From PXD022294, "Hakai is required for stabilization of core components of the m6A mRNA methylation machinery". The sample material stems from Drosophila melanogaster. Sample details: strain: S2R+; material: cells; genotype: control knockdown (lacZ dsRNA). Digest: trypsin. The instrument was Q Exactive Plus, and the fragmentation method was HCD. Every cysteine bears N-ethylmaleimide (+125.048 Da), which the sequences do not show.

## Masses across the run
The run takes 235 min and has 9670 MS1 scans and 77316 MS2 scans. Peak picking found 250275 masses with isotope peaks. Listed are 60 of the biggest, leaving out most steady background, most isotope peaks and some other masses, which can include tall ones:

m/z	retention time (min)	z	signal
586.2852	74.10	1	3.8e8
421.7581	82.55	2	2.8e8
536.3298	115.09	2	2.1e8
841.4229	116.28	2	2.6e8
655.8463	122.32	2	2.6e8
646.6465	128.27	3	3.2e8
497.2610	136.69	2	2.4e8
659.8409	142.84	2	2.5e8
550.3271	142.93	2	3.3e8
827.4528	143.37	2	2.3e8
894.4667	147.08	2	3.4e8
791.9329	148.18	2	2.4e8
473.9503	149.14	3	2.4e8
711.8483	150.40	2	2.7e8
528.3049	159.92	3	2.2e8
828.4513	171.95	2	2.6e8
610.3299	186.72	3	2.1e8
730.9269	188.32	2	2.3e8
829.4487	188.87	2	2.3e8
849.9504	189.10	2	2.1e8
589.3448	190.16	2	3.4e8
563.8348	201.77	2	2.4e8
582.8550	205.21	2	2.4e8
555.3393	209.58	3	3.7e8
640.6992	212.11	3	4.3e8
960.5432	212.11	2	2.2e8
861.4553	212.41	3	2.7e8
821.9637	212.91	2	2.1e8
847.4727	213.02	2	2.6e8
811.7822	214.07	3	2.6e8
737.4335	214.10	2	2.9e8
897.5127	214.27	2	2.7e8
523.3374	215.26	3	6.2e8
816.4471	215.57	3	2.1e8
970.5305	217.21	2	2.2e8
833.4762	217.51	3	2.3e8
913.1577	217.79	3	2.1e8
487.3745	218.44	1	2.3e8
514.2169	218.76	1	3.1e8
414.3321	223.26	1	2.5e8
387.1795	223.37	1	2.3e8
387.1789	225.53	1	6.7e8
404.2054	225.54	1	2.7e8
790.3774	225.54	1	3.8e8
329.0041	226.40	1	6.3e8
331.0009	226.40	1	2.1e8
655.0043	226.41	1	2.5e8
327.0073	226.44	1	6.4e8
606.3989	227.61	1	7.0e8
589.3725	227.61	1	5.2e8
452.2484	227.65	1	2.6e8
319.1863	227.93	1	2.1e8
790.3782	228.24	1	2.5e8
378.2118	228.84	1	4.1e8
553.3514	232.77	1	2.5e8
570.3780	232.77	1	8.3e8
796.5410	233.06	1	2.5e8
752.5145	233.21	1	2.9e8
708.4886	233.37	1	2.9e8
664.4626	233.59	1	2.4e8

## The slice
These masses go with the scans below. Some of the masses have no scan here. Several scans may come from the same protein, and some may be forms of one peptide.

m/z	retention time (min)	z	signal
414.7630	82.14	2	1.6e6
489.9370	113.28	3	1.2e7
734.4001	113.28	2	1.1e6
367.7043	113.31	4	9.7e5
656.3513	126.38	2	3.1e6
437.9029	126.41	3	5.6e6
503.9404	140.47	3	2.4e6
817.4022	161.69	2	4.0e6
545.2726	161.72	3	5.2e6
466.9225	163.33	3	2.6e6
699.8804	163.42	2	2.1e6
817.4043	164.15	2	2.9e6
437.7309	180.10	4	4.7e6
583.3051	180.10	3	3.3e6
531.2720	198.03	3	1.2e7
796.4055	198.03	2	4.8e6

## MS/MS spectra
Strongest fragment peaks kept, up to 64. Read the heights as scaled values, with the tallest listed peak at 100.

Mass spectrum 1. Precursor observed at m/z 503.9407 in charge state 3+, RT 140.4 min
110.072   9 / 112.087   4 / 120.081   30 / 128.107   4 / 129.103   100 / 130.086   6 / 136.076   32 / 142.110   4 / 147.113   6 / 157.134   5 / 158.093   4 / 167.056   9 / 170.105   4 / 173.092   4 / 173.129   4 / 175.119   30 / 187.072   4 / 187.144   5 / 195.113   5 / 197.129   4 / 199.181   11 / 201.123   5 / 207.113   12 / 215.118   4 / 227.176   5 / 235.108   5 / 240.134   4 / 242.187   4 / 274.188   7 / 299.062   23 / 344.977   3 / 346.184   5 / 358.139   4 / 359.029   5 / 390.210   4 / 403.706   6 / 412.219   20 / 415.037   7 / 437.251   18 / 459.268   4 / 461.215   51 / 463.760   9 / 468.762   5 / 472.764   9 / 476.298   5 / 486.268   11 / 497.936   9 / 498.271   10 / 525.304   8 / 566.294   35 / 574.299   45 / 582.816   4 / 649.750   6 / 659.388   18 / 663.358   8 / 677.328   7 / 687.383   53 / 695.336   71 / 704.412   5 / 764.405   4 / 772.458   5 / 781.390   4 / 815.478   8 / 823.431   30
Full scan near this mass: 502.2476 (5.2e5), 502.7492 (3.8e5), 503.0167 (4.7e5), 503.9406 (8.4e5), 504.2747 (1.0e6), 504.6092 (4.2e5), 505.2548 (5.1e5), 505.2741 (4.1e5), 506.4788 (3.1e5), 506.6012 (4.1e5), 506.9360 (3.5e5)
Best hit: [Acetyl]-RFDILKEEYVR, probability 0.80
From: Insulin-degrading enzyme (Ide, P22817), if the peptide is right
Assigned peaks: 175.119 [y1] | 274.188 [y2] | 437.251 [y3] | 566.294 [y4] | 695.336 [y5] | 823.431 [y6] | 412.219 [y6^2+] | 468.762 [y7^2+] | 525.304 [y8^2+] | 582.816 [y9^2+] | 346.184 [b2] | 461.215 [b3] | 574.299 [b4] | 687.383 [b5] | 815.478 [b6] | 472.764 [b7^2+] | 158.093 [y1-NH3] | 677.328 [y5-H2O] | 403.706 [y6-NH3^2+] | 463.760 [b7-H2O^2+] | 659.388 [a5] | 497.936 [precursor-H2O^3+] | 199.181 [internal IL-CO] | 227.176 [internal IL] | 242.187 [internal LK] | 112.087 [imm(R-NH3)] | 120.081 [imm(F)] | 136.076 [imm(Y)] | 498.271 [precursor-H2O^3+ 13C]

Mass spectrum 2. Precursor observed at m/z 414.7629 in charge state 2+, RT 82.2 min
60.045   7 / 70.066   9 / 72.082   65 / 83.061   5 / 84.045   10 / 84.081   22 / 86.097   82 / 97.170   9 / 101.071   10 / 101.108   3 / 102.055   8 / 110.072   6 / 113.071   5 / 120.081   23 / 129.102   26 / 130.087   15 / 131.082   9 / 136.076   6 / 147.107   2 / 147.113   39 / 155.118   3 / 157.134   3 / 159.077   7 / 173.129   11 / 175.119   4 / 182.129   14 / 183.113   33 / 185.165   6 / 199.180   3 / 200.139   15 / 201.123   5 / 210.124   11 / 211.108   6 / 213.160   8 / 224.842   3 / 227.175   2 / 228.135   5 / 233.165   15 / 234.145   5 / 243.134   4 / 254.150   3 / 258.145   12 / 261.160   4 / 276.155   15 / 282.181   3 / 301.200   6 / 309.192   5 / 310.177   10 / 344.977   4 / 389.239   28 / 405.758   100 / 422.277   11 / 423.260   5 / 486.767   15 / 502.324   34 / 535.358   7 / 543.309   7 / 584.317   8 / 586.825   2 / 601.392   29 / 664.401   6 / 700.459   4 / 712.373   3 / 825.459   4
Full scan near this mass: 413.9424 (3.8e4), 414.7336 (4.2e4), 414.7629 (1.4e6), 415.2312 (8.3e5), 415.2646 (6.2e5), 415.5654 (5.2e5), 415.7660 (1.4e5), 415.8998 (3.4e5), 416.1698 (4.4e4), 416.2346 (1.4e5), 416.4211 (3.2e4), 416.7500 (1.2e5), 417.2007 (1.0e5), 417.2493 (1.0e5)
Best hit: QVVLLEK, probability 0.99
From: Insulin-degrading enzyme (Ide, P22817)
Assigned peaks: 147.113 [y1] | 276.155 [y2] | 389.239 [y3] | 502.324 [y4] | 601.392 [y5] | 301.200 [y5^2+] | 700.459 [y6] | 228.135 [b2] | 129.102 [y1-H2O] | 130.087 [y1-NH3] | 258.145 [y2-H2O] | 210.124 [b2-H2O] | 211.108 [b2-NH3] | 309.192 [b3-H2O] | 310.177 [b3-NH3] | 422.277 [b4-H2O] | 423.260 [b4-NH3] | 535.358 [b5-H2O] | 664.401 [b6-H2O] | 101.071 [a1] | 200.139 [a2] | 405.758 [precursor-H2O^2+] | 185.165 [internal VL-CO] | 199.180 [internal LL-CO] | 213.160 [internal VL] | 227.175 [internal LL] | 243.134 [internal LE] | 72.082 [imm(V)] | 84.045 [imm(E-H2O)] | 84.081 [imm(K-NH3)] | 86.097 [imm(L/I)] | 101.108 [imm(K)] | 102.055 [imm(E)]

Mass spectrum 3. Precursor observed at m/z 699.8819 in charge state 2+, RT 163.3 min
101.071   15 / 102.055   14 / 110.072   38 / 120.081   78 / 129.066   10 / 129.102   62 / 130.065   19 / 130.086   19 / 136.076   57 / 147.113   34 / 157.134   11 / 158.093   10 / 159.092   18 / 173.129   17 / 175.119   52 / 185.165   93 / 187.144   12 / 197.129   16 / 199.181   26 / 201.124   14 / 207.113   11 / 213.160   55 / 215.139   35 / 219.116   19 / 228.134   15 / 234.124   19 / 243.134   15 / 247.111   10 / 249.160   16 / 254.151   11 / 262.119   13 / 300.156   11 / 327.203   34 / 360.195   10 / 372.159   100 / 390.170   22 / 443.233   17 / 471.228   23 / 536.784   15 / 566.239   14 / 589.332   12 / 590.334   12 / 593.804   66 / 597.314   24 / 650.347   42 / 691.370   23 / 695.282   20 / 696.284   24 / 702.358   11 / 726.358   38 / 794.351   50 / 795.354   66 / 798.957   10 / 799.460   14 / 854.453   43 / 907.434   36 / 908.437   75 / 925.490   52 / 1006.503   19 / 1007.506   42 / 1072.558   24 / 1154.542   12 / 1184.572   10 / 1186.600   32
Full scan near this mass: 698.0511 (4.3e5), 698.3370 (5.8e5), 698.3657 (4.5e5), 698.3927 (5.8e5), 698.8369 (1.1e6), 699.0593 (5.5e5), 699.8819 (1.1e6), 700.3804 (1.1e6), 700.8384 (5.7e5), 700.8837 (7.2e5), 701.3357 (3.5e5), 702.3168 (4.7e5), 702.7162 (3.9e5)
Best hit: VLNFAKEFFQR, probability 0.99
From: Insulin-degrading enzyme (Ide, P22817)
Assigned peaks: 175.119 [y1] | 597.314 [y4] | 726.358 [y5] | 854.453 [y6] | 925.490 [y7] | 1072.558 [y8] | 536.784 [y8^2+] | 1186.600 [y9] | 593.804 [y9^2+] | 650.347 [y10^2+] | 213.160 [b2] | 327.203 [b3] | 158.093 [y1-NH3] | 185.165 [a2] | 691.370 [precursor-NH3^2+] | 101.071 [imm(Q)] | 102.055 [imm(E)] | 120.081 [imm(F)]
Likely co-fragmented peptide: ELM[Oxidation]VIVEYCR, 2+, precursor 698.34. Ions: 243.134 [b2] | 390.170 [b3] | 566.239 [y3] | 695.282 [y4] | 794.351 [y5] | 907.434 [y6] | 1006.503 [y7]

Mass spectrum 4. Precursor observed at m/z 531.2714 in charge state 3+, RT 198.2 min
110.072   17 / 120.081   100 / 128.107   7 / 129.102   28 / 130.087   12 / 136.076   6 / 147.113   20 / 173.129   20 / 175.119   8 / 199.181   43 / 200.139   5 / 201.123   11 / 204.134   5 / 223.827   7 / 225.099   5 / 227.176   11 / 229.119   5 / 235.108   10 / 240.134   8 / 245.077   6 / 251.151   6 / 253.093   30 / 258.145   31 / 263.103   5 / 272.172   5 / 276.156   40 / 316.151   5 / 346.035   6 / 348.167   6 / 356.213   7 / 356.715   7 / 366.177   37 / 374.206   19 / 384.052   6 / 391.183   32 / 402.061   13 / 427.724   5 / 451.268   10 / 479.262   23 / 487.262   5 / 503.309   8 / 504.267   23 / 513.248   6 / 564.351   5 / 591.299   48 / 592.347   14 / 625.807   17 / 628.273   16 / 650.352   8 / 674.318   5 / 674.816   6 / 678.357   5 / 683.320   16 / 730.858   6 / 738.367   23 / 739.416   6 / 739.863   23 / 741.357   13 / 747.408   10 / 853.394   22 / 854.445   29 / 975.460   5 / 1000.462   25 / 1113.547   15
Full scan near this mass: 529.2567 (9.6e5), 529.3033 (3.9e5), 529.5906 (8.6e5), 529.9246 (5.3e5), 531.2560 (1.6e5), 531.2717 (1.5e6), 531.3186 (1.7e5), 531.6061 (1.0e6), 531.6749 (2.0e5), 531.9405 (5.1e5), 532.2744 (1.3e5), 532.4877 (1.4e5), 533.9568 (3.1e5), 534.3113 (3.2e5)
Best hit: LLDHLFDFSIDEK, probability 0.99
From: Insulin-degrading enzyme (Ide, P22817)
Assigned peaks: 147.113 [y1] | 276.156 [y2] | 391.183 [y3] | 504.267 [y4] | 591.299 [y5] | 738.367 [y6] | 853.394 [y7] | 1000.462 [y8] | 1113.547 [y9] | 625.807 [y10^2+] | 683.320 [y11^2+] | 739.863 [y12^2+] | 227.176 [b2] | 479.262 [b4] | 240.134 [b4^2+] | 592.347 [b5] | 739.416 [b6] | 854.445 [b7] | 427.724 [b7^2+] | 129.102 [y1-H2O] | 130.087 [y1-NH3] | 258.145 [y2-H2O] | 674.318 [y11-H2O^2+] | 730.858 [y12-H2O^2+] | 199.181 [a2] | 451.268 [a4] | 564.351 [a5] | 173.129 [internal SI-CO] | 201.123 [internal SI] | 225.099 [internal DH-CO] | 229.119 [internal LD] | 235.108 [internal FS] | 245.077 [internal DE] | 251.151 [internal HL] | 253.093 [internal DH] | 263.103 [internal FD] | 316.151 [internal SID] | 366.177 [internal LDH] | 513.248 [internal DHLF] | 110.072 [imm(H)] | 120.081 [imm(F)] | 674.816 [y11-H2O^2+ 13C]

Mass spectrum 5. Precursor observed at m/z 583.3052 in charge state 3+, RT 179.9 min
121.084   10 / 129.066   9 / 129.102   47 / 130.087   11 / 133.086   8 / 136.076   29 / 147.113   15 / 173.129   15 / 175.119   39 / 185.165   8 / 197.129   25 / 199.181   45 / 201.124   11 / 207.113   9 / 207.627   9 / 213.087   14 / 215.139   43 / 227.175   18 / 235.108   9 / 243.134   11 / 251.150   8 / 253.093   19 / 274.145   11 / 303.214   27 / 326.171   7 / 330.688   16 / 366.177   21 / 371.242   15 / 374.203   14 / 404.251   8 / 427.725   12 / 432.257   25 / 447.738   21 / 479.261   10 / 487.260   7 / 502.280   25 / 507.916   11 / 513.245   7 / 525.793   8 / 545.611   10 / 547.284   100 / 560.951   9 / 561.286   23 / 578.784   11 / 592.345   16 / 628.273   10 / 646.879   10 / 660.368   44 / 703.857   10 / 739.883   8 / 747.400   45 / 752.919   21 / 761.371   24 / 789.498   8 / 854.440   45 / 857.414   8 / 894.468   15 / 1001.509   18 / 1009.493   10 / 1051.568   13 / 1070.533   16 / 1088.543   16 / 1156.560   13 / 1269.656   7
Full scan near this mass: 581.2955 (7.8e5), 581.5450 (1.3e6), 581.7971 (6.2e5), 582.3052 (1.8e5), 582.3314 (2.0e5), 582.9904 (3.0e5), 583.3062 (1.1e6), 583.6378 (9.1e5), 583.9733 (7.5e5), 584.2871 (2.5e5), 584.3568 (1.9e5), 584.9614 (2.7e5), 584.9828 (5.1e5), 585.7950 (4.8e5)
Against scan 4, the neutral mass is about 156.10 Da heavier. The peaks in common include scan 4's b2, b4, b5, b7 and b7^2+. Moved by the same mass: scan 4's y1 to 303.214 (y2 here), y2 to 432.257 (y3 here), y3 to 547.284 (y4 here), y4 to 660.368 (y5 here), y5 to 747.400 (y6 here).
Best hit: LLDHLFDFSIDEKR, probability 0.99
From: Insulin-degrading enzyme (Ide, P22817)
Assigned peaks: 175.119 [y1] | 303.214 [y2] | 432.257 [y3] | 547.284 [y4] | 274.145 [y4^2+] | 660.368 [y5] | 330.688 [y5^2+] | 747.400 [y6] | 374.203 [y6^2+] | 894.468 [y7] | 447.738 [y7^2+] | 1009.493 [y8] | 1156.560 [y9] | 578.784 [y9^2+] | 1269.656 [y10] | 703.857 [y11^2+] | 761.371 [y12^2+] | 507.916 [y12^3+] | 545.611 [y13^3+] | 227.175 [b2] | 479.261 [b4] | 592.345 [b5] | 854.440 [b7] | 427.725 [b7^2+] | 1001.509 [b8] | 1088.543 [b9] | 207.627 [y3-H2O^2+] | 1070.533 [b9-H2O] | 199.181 [a2] | 173.129 [internal SI-CO] | 201.124 [internal SI] | 207.113 [internal FS-CO] | 235.108 [internal FS] | 251.150 [internal HL] | 253.093 [internal DH] | 366.177 [internal LDH] | 513.245 [internal DHLF]

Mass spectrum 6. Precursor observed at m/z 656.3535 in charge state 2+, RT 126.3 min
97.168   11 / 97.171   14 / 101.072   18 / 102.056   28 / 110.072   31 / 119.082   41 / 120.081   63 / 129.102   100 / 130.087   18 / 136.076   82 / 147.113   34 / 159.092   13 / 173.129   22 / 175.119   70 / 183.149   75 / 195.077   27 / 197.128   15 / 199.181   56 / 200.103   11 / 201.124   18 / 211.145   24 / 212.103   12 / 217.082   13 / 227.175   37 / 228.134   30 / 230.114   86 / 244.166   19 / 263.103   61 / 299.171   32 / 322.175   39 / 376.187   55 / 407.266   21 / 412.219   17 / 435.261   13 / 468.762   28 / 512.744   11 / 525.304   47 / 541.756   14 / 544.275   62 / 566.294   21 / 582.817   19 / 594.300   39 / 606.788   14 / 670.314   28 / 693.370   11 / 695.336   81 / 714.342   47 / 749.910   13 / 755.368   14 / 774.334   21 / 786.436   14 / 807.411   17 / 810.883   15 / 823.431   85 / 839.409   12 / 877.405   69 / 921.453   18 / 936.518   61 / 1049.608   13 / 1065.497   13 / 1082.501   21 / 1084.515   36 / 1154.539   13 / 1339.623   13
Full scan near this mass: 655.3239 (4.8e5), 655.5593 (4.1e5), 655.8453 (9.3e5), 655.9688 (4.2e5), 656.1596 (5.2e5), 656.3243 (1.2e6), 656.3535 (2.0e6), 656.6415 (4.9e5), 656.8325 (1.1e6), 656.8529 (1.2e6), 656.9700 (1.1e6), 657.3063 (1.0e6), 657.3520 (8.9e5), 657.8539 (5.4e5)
Best hit: FDILKEEYVR, probability 0.99
From: Insulin-degrading enzyme (Ide, P22817)
Assigned peaks: 175.119 [y1] | 566.294 [y4] | 695.336 [y5] | 823.431 [y6] | 412.219 [y6^2+] | 936.518 [y7] | 468.762 [y7^2+] | 1049.608 [y8] | 525.304 [y8^2+] | 582.817 [y9^2+] | 263.103 [b2] | 376.187 [b3] | 102.056 [imm(E)] | 120.081 [imm(F)] | 136.076 [imm(Y)]

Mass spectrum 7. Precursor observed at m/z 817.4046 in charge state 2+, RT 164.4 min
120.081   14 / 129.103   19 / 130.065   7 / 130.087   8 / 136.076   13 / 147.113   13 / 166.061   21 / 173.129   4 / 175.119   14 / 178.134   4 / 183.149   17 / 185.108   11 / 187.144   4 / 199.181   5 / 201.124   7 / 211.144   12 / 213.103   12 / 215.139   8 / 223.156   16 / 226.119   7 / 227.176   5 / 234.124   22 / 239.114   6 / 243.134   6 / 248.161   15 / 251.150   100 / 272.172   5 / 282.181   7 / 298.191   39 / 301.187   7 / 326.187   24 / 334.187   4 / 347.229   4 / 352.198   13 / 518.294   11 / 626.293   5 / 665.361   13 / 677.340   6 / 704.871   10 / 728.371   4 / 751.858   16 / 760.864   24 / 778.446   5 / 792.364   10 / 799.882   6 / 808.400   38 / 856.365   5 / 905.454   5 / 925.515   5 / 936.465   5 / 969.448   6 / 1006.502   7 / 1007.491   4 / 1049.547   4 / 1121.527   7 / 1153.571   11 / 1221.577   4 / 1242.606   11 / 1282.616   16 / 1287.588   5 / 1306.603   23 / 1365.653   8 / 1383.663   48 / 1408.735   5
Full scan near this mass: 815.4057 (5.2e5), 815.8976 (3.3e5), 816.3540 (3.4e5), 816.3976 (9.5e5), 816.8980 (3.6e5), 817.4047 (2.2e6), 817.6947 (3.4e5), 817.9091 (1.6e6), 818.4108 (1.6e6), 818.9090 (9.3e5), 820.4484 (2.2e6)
Best hit: LHTECFIFGNVTK, probability 0.99
From: Insulin-degrading enzyme (Ide, P22817)
Assigned peaks: 147.113 [y1] | 248.161 [y2] | 347.229 [y3] | 518.294 [y5] | 665.361 [y6] | 778.446 [y7] | 925.515 [y8] | 1153.571 [y9] | 1282.616 [y10] | 1383.663 [y11] | 760.864 [y12^2+] | 251.150 [b2] | 352.198 [b3] | 856.365 [b6] | 969.448 [b7] | 1287.588 [b10] | 129.103 [y1-H2O] | 130.087 [y1-NH3] | 1365.653 [y11-H2O] | 751.858 [y12-H2O^2+] | 334.187 [b3-H2O] | 223.156 [a2] | 808.400 [precursor-H2O^2+] | 173.129 [internal VT-CO] | 201.124 [internal VT] | 239.114 [internal HT] | 120.081 [imm(F)]

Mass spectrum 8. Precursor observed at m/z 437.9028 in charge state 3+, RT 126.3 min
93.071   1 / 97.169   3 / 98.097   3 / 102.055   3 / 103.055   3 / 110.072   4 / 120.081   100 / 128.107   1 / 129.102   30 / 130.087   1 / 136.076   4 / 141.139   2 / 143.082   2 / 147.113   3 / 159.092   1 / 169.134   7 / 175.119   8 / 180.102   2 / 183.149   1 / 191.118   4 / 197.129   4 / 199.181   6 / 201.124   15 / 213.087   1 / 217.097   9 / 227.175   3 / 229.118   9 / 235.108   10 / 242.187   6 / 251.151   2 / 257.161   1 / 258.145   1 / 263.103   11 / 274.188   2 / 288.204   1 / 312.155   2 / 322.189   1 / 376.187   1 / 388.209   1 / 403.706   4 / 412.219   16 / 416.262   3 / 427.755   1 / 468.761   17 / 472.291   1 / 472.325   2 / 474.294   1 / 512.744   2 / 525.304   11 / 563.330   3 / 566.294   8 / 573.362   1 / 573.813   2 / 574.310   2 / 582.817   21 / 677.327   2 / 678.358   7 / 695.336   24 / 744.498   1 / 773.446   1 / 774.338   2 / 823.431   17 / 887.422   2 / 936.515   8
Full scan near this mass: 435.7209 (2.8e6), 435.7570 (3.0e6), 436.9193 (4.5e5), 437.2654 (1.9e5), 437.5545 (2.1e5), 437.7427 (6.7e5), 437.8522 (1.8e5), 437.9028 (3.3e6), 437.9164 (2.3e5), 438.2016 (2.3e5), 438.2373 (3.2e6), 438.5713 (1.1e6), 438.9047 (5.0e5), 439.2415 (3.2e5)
The same neutral mass as scan 6, at another charge and at about the same time. The peaks in common include scan 6's y4, y5, y6, y6^2+, y7, y7^2+, y8^2+ and y9^2+.
Best hit: FDILKEEYVR, probability 0.99
From: Insulin-degrading enzyme (Ide, P22817)
Assigned peaks: 175.119 [y1] | 274.188 [y2] | 566.294 [y4] | 695.336 [y5] | 823.431 [y6] | 412.219 [y6^2+] | 936.515 [y7] | 468.761 [y7^2+] | 525.304 [y8^2+] | 582.817 [y9^2+] | 263.103 [b2] | 376.187 [b3] | 257.161 [y2-NH3] | 677.327 [y5-H2O] | 403.706 [y6-NH3^2+] | 573.813 [y9-H2O^2+] | 235.108 [a2] | 199.181 [internal IL-CO] | 201.124 [internal DI-CO] | 227.175 [internal IL] | 229.118 [internal DI] | 242.187 [internal LK] | 258.145 [internal KE] | 102.055 [imm(E)] | 120.081 [imm(F)] | 136.076 [imm(Y)] | 574.310 [y9-H2O^2+ 13C]

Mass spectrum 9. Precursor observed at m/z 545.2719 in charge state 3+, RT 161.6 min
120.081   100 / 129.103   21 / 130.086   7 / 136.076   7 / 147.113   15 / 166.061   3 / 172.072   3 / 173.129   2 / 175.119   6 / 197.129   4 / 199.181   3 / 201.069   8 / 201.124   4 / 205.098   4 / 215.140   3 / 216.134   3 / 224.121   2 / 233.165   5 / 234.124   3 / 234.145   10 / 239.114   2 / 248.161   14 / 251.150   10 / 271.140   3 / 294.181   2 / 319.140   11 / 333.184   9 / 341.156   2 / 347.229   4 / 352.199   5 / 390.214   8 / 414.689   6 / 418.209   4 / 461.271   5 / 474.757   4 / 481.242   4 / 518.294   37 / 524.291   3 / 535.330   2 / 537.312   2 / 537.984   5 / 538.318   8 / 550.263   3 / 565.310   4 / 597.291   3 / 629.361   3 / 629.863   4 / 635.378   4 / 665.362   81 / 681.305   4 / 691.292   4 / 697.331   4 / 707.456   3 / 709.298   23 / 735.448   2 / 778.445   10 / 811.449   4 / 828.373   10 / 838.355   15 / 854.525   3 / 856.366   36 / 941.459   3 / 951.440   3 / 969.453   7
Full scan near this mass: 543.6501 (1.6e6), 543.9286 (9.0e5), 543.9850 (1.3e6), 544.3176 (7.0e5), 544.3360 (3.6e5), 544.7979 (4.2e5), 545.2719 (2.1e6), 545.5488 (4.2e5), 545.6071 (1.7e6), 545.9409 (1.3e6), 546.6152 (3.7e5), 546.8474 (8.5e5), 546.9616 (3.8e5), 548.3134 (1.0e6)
The same neutral mass as scan 7, at another charge, but 3 min earlier. Shared peaks include that scan's b6, b7, y1, y2, y3, y5, y6 and y7.
Best hit: LHTECFIFGNVTK, probability 0.99
From: Insulin-degrading enzyme (Ide, P22817)
Assigned peaks: 147.113 [y1] | 248.161 [y2] | 347.229 [y3] | 461.271 [y4] | 518.294 [y5] | 665.362 [y6] | 333.184 [y6^2+] | 778.445 [y7] | 251.150 [b2] | 352.199 [b3] | 481.242 [b4] | 709.298 [b5] | 856.366 [b6] | 969.453 [b7] | 129.103 [y1-H2O] | 130.086 [y1-NH3] | 691.292 [b5-H2O] | 838.355 [b6-H2O] | 951.440 [b7-H2O] | 681.305 [a5] | 828.373 [a6] | 941.459 [a7] | 172.072 [internal GN] | 173.129 [internal VT-CO] | 201.124 [internal VT] | 205.098 [internal FG] | 239.114 [internal HT] | 271.140 [internal GNV] | 319.140 [internal FGN] | 418.209 [internal FGNV] | 120.081 [imm(F)]

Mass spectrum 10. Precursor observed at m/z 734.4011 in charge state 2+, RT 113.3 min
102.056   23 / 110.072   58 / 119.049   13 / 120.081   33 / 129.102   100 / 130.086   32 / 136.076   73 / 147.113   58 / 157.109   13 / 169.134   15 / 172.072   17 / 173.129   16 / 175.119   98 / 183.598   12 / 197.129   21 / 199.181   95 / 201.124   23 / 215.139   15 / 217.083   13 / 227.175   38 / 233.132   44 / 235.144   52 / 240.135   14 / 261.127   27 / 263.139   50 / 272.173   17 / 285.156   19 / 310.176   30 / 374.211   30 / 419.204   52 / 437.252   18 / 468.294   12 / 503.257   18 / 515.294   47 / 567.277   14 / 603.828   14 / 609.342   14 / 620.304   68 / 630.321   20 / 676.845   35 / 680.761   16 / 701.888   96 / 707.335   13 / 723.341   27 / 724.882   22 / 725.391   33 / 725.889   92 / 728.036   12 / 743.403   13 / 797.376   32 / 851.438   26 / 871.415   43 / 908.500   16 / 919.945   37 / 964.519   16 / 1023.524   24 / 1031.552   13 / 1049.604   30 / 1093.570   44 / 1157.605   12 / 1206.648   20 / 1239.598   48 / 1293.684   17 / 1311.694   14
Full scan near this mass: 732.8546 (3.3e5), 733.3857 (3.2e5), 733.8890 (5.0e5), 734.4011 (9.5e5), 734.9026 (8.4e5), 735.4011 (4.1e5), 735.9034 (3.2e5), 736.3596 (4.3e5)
Relative to scan 6, the neutral mass is about 156.10 Da heavier. Shared peaks include that scan's y1 and y8. Shifted by that mass: scan 6's b2 to 419.204 (b3 here).
Best hit: RFDILKEEYVR, probability 0.90
From: Insulin-degrading enzyme (Ide, P22817)
Assigned peaks: 175.119 [y1] | 437.252 [y3] | 1049.604 [y8] | 1311.694 [y10] | 419.204 [b3] | 1031.552 [b8] | 1293.684 [b10] | 157.109 [y1-H2O] | 725.391 [precursor-H2O^2+] | 725.889 [precursor-NH3^2+] | 102.056 [imm(E)] | 120.081 [imm(F)] | 136.076 [imm(Y)]

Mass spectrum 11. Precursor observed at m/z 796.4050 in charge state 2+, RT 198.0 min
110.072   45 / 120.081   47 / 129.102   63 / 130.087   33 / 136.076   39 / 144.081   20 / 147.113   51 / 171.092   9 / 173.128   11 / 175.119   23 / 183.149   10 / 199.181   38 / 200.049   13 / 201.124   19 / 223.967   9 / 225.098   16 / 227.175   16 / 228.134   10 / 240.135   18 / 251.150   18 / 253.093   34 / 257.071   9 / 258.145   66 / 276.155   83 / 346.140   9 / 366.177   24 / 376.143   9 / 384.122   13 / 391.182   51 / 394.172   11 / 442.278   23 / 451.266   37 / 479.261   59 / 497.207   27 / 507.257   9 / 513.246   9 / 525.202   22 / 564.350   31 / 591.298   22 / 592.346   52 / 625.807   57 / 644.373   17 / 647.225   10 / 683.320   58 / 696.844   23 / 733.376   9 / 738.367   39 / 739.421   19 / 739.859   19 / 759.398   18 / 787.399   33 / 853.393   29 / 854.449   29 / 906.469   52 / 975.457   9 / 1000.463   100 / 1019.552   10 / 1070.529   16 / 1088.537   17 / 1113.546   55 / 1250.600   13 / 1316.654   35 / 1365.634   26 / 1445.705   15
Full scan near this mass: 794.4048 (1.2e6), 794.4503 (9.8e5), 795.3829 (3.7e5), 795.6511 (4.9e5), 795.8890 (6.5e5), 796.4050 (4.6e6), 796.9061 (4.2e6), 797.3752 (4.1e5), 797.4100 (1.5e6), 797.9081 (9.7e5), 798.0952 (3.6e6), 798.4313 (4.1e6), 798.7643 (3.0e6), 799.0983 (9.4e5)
The same neutral mass as scan 4, in a different charge state and at about the same time. Shared peaks include scan 4's y5, y6, y7, y8, y9, y10^2+, y11^2+ and y12^2+.
Best hit: LLDHLFDFSIDEK, probability 0.99
From: Insulin-degrading enzyme (Ide, P22817)
Assigned peaks: 147.113 [y1] | 276.155 [y2] | 391.182 [y3] | 591.298 [y5] | 738.367 [y6] | 853.393 [y7] | 1000.463 [y8] | 1113.546 [y9] | 1250.600 [y10] | 625.807 [y10^2+] | 1365.634 [y11] | 683.320 [y11^2+] | 739.859 [y12^2+] | 227.175 [b2] | 479.261 [b4] | 592.346 [b5] | 739.421 [b6] | 854.449 [b7] | 1088.537 [b9] | 1316.654 [b11] | 1445.705 [b12] | 129.102 [y1-H2O] | 130.087 [y1-NH3] | 258.145 [y2-H2O] | 1070.529 [b9-H2O] | 199.181 [a2] | 451.266 [a4] | 564.350 [a5] | 787.399 [precursor-H2O^2+] | 173.128 [internal SI-CO] | 201.124 [internal SI] | 225.098 [internal DH-CO] | 251.150 [internal HL] | 253.093 [internal DH] | 366.177 [internal LDH] | 497.207 [internal FDFS] | 513.246 [internal DHLF] | 110.072 [imm(H)] | 120.081 [imm(F)]

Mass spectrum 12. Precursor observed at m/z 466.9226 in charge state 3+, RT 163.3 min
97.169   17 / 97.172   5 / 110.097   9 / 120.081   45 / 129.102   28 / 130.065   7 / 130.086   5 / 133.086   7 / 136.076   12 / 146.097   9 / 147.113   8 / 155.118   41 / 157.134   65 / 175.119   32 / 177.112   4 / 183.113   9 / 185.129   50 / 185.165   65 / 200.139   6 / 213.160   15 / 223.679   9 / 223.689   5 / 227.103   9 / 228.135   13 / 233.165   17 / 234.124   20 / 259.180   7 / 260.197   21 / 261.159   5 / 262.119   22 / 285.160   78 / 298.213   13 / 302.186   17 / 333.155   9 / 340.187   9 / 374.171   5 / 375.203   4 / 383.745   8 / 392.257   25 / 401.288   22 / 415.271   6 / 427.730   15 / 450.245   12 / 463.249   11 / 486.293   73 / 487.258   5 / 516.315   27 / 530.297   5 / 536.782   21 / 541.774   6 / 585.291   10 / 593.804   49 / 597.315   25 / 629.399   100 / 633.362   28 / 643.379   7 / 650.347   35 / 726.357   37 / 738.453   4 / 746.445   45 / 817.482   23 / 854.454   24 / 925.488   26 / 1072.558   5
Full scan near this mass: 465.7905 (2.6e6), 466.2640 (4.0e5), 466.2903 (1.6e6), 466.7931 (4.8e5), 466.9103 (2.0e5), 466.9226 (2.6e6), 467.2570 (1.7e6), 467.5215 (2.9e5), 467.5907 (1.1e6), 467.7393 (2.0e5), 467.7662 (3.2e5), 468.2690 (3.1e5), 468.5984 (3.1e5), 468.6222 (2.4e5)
The same neutral mass as scan 3, at another charge and at about the same time. Shared peaks include that scan's y4, y5, y6, y7, y8, y8^2+, y9^2+ and y10^2+.
Best hit: VLNFAKEFFQR, probability 0.99
From: Insulin-degrading enzyme (Ide, P22817)
Assigned peaks: 175.119 [y1] | 450.245 [y3] | 597.315 [y4] | 726.357 [y5] | 854.454 [y6] | 427.730 [y6^2+] | 925.488 [y7] | 463.249 [y7^2+] | 1072.558 [y8] | 536.782 [y8^2+] | 593.804 [y9^2+] | 650.347 [y10^2+] | 213.160 [b2] | 585.291 [y9-NH3^2+] | 185.165 [a2] | 333.155 [internal NFA] | 375.203 [internal LNF] | 120.081 [imm(F)]
Likely co-fragmented peptide: LALFPEIK, 2+, precursor 465.79. Ions: 147.113 [y1] | 185.129 [b2] | 260.197 [y2] | 298.213 [b3] | 486.293 [y4] | 633.362 [y5] | 746.445 [y6] | 817.482 [y7]

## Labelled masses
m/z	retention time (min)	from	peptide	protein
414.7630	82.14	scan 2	QVVLLEK	Ide
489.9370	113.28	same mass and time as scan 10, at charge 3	RFDILKEEYVR	Ide
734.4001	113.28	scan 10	RFDILKEEYVR	Ide
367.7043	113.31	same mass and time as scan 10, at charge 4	RFDILKEEYVR	Ide
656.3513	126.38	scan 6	FDILKEEYVR	Ide
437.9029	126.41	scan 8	FDILKEEYVR	Ide
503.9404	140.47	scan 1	[Acetyl]-RFDILKEEYVR (uncertain)	Ide, if the peptide is right
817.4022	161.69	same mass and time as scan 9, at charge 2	LHTECFIFGNVTK	Ide
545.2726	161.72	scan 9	LHTECFIFGNVTK	Ide
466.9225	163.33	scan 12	VLNFAKEFFQR	Ide
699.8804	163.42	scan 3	VLNFAKEFFQR	Ide
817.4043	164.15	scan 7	LHTECFIFGNVTK	Ide
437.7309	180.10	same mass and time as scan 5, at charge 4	LLDHLFDFSIDEKR	Ide
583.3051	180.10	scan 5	LLDHLFDFSIDEKR	Ide
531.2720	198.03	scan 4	LLDHLFDFSIDEK	Ide
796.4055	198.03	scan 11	LLDHLFDFSIDEK	Ide

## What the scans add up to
- Scans 2, 3, 4, 5, 6, 7, 8, 9, 10, 11 and 12: 7 peptides of Insulin-degrading enzyme (Ide, P22817). These scans cover residues 611-641 and 685-708 of its 990 residues. Scan 1 may belong here too.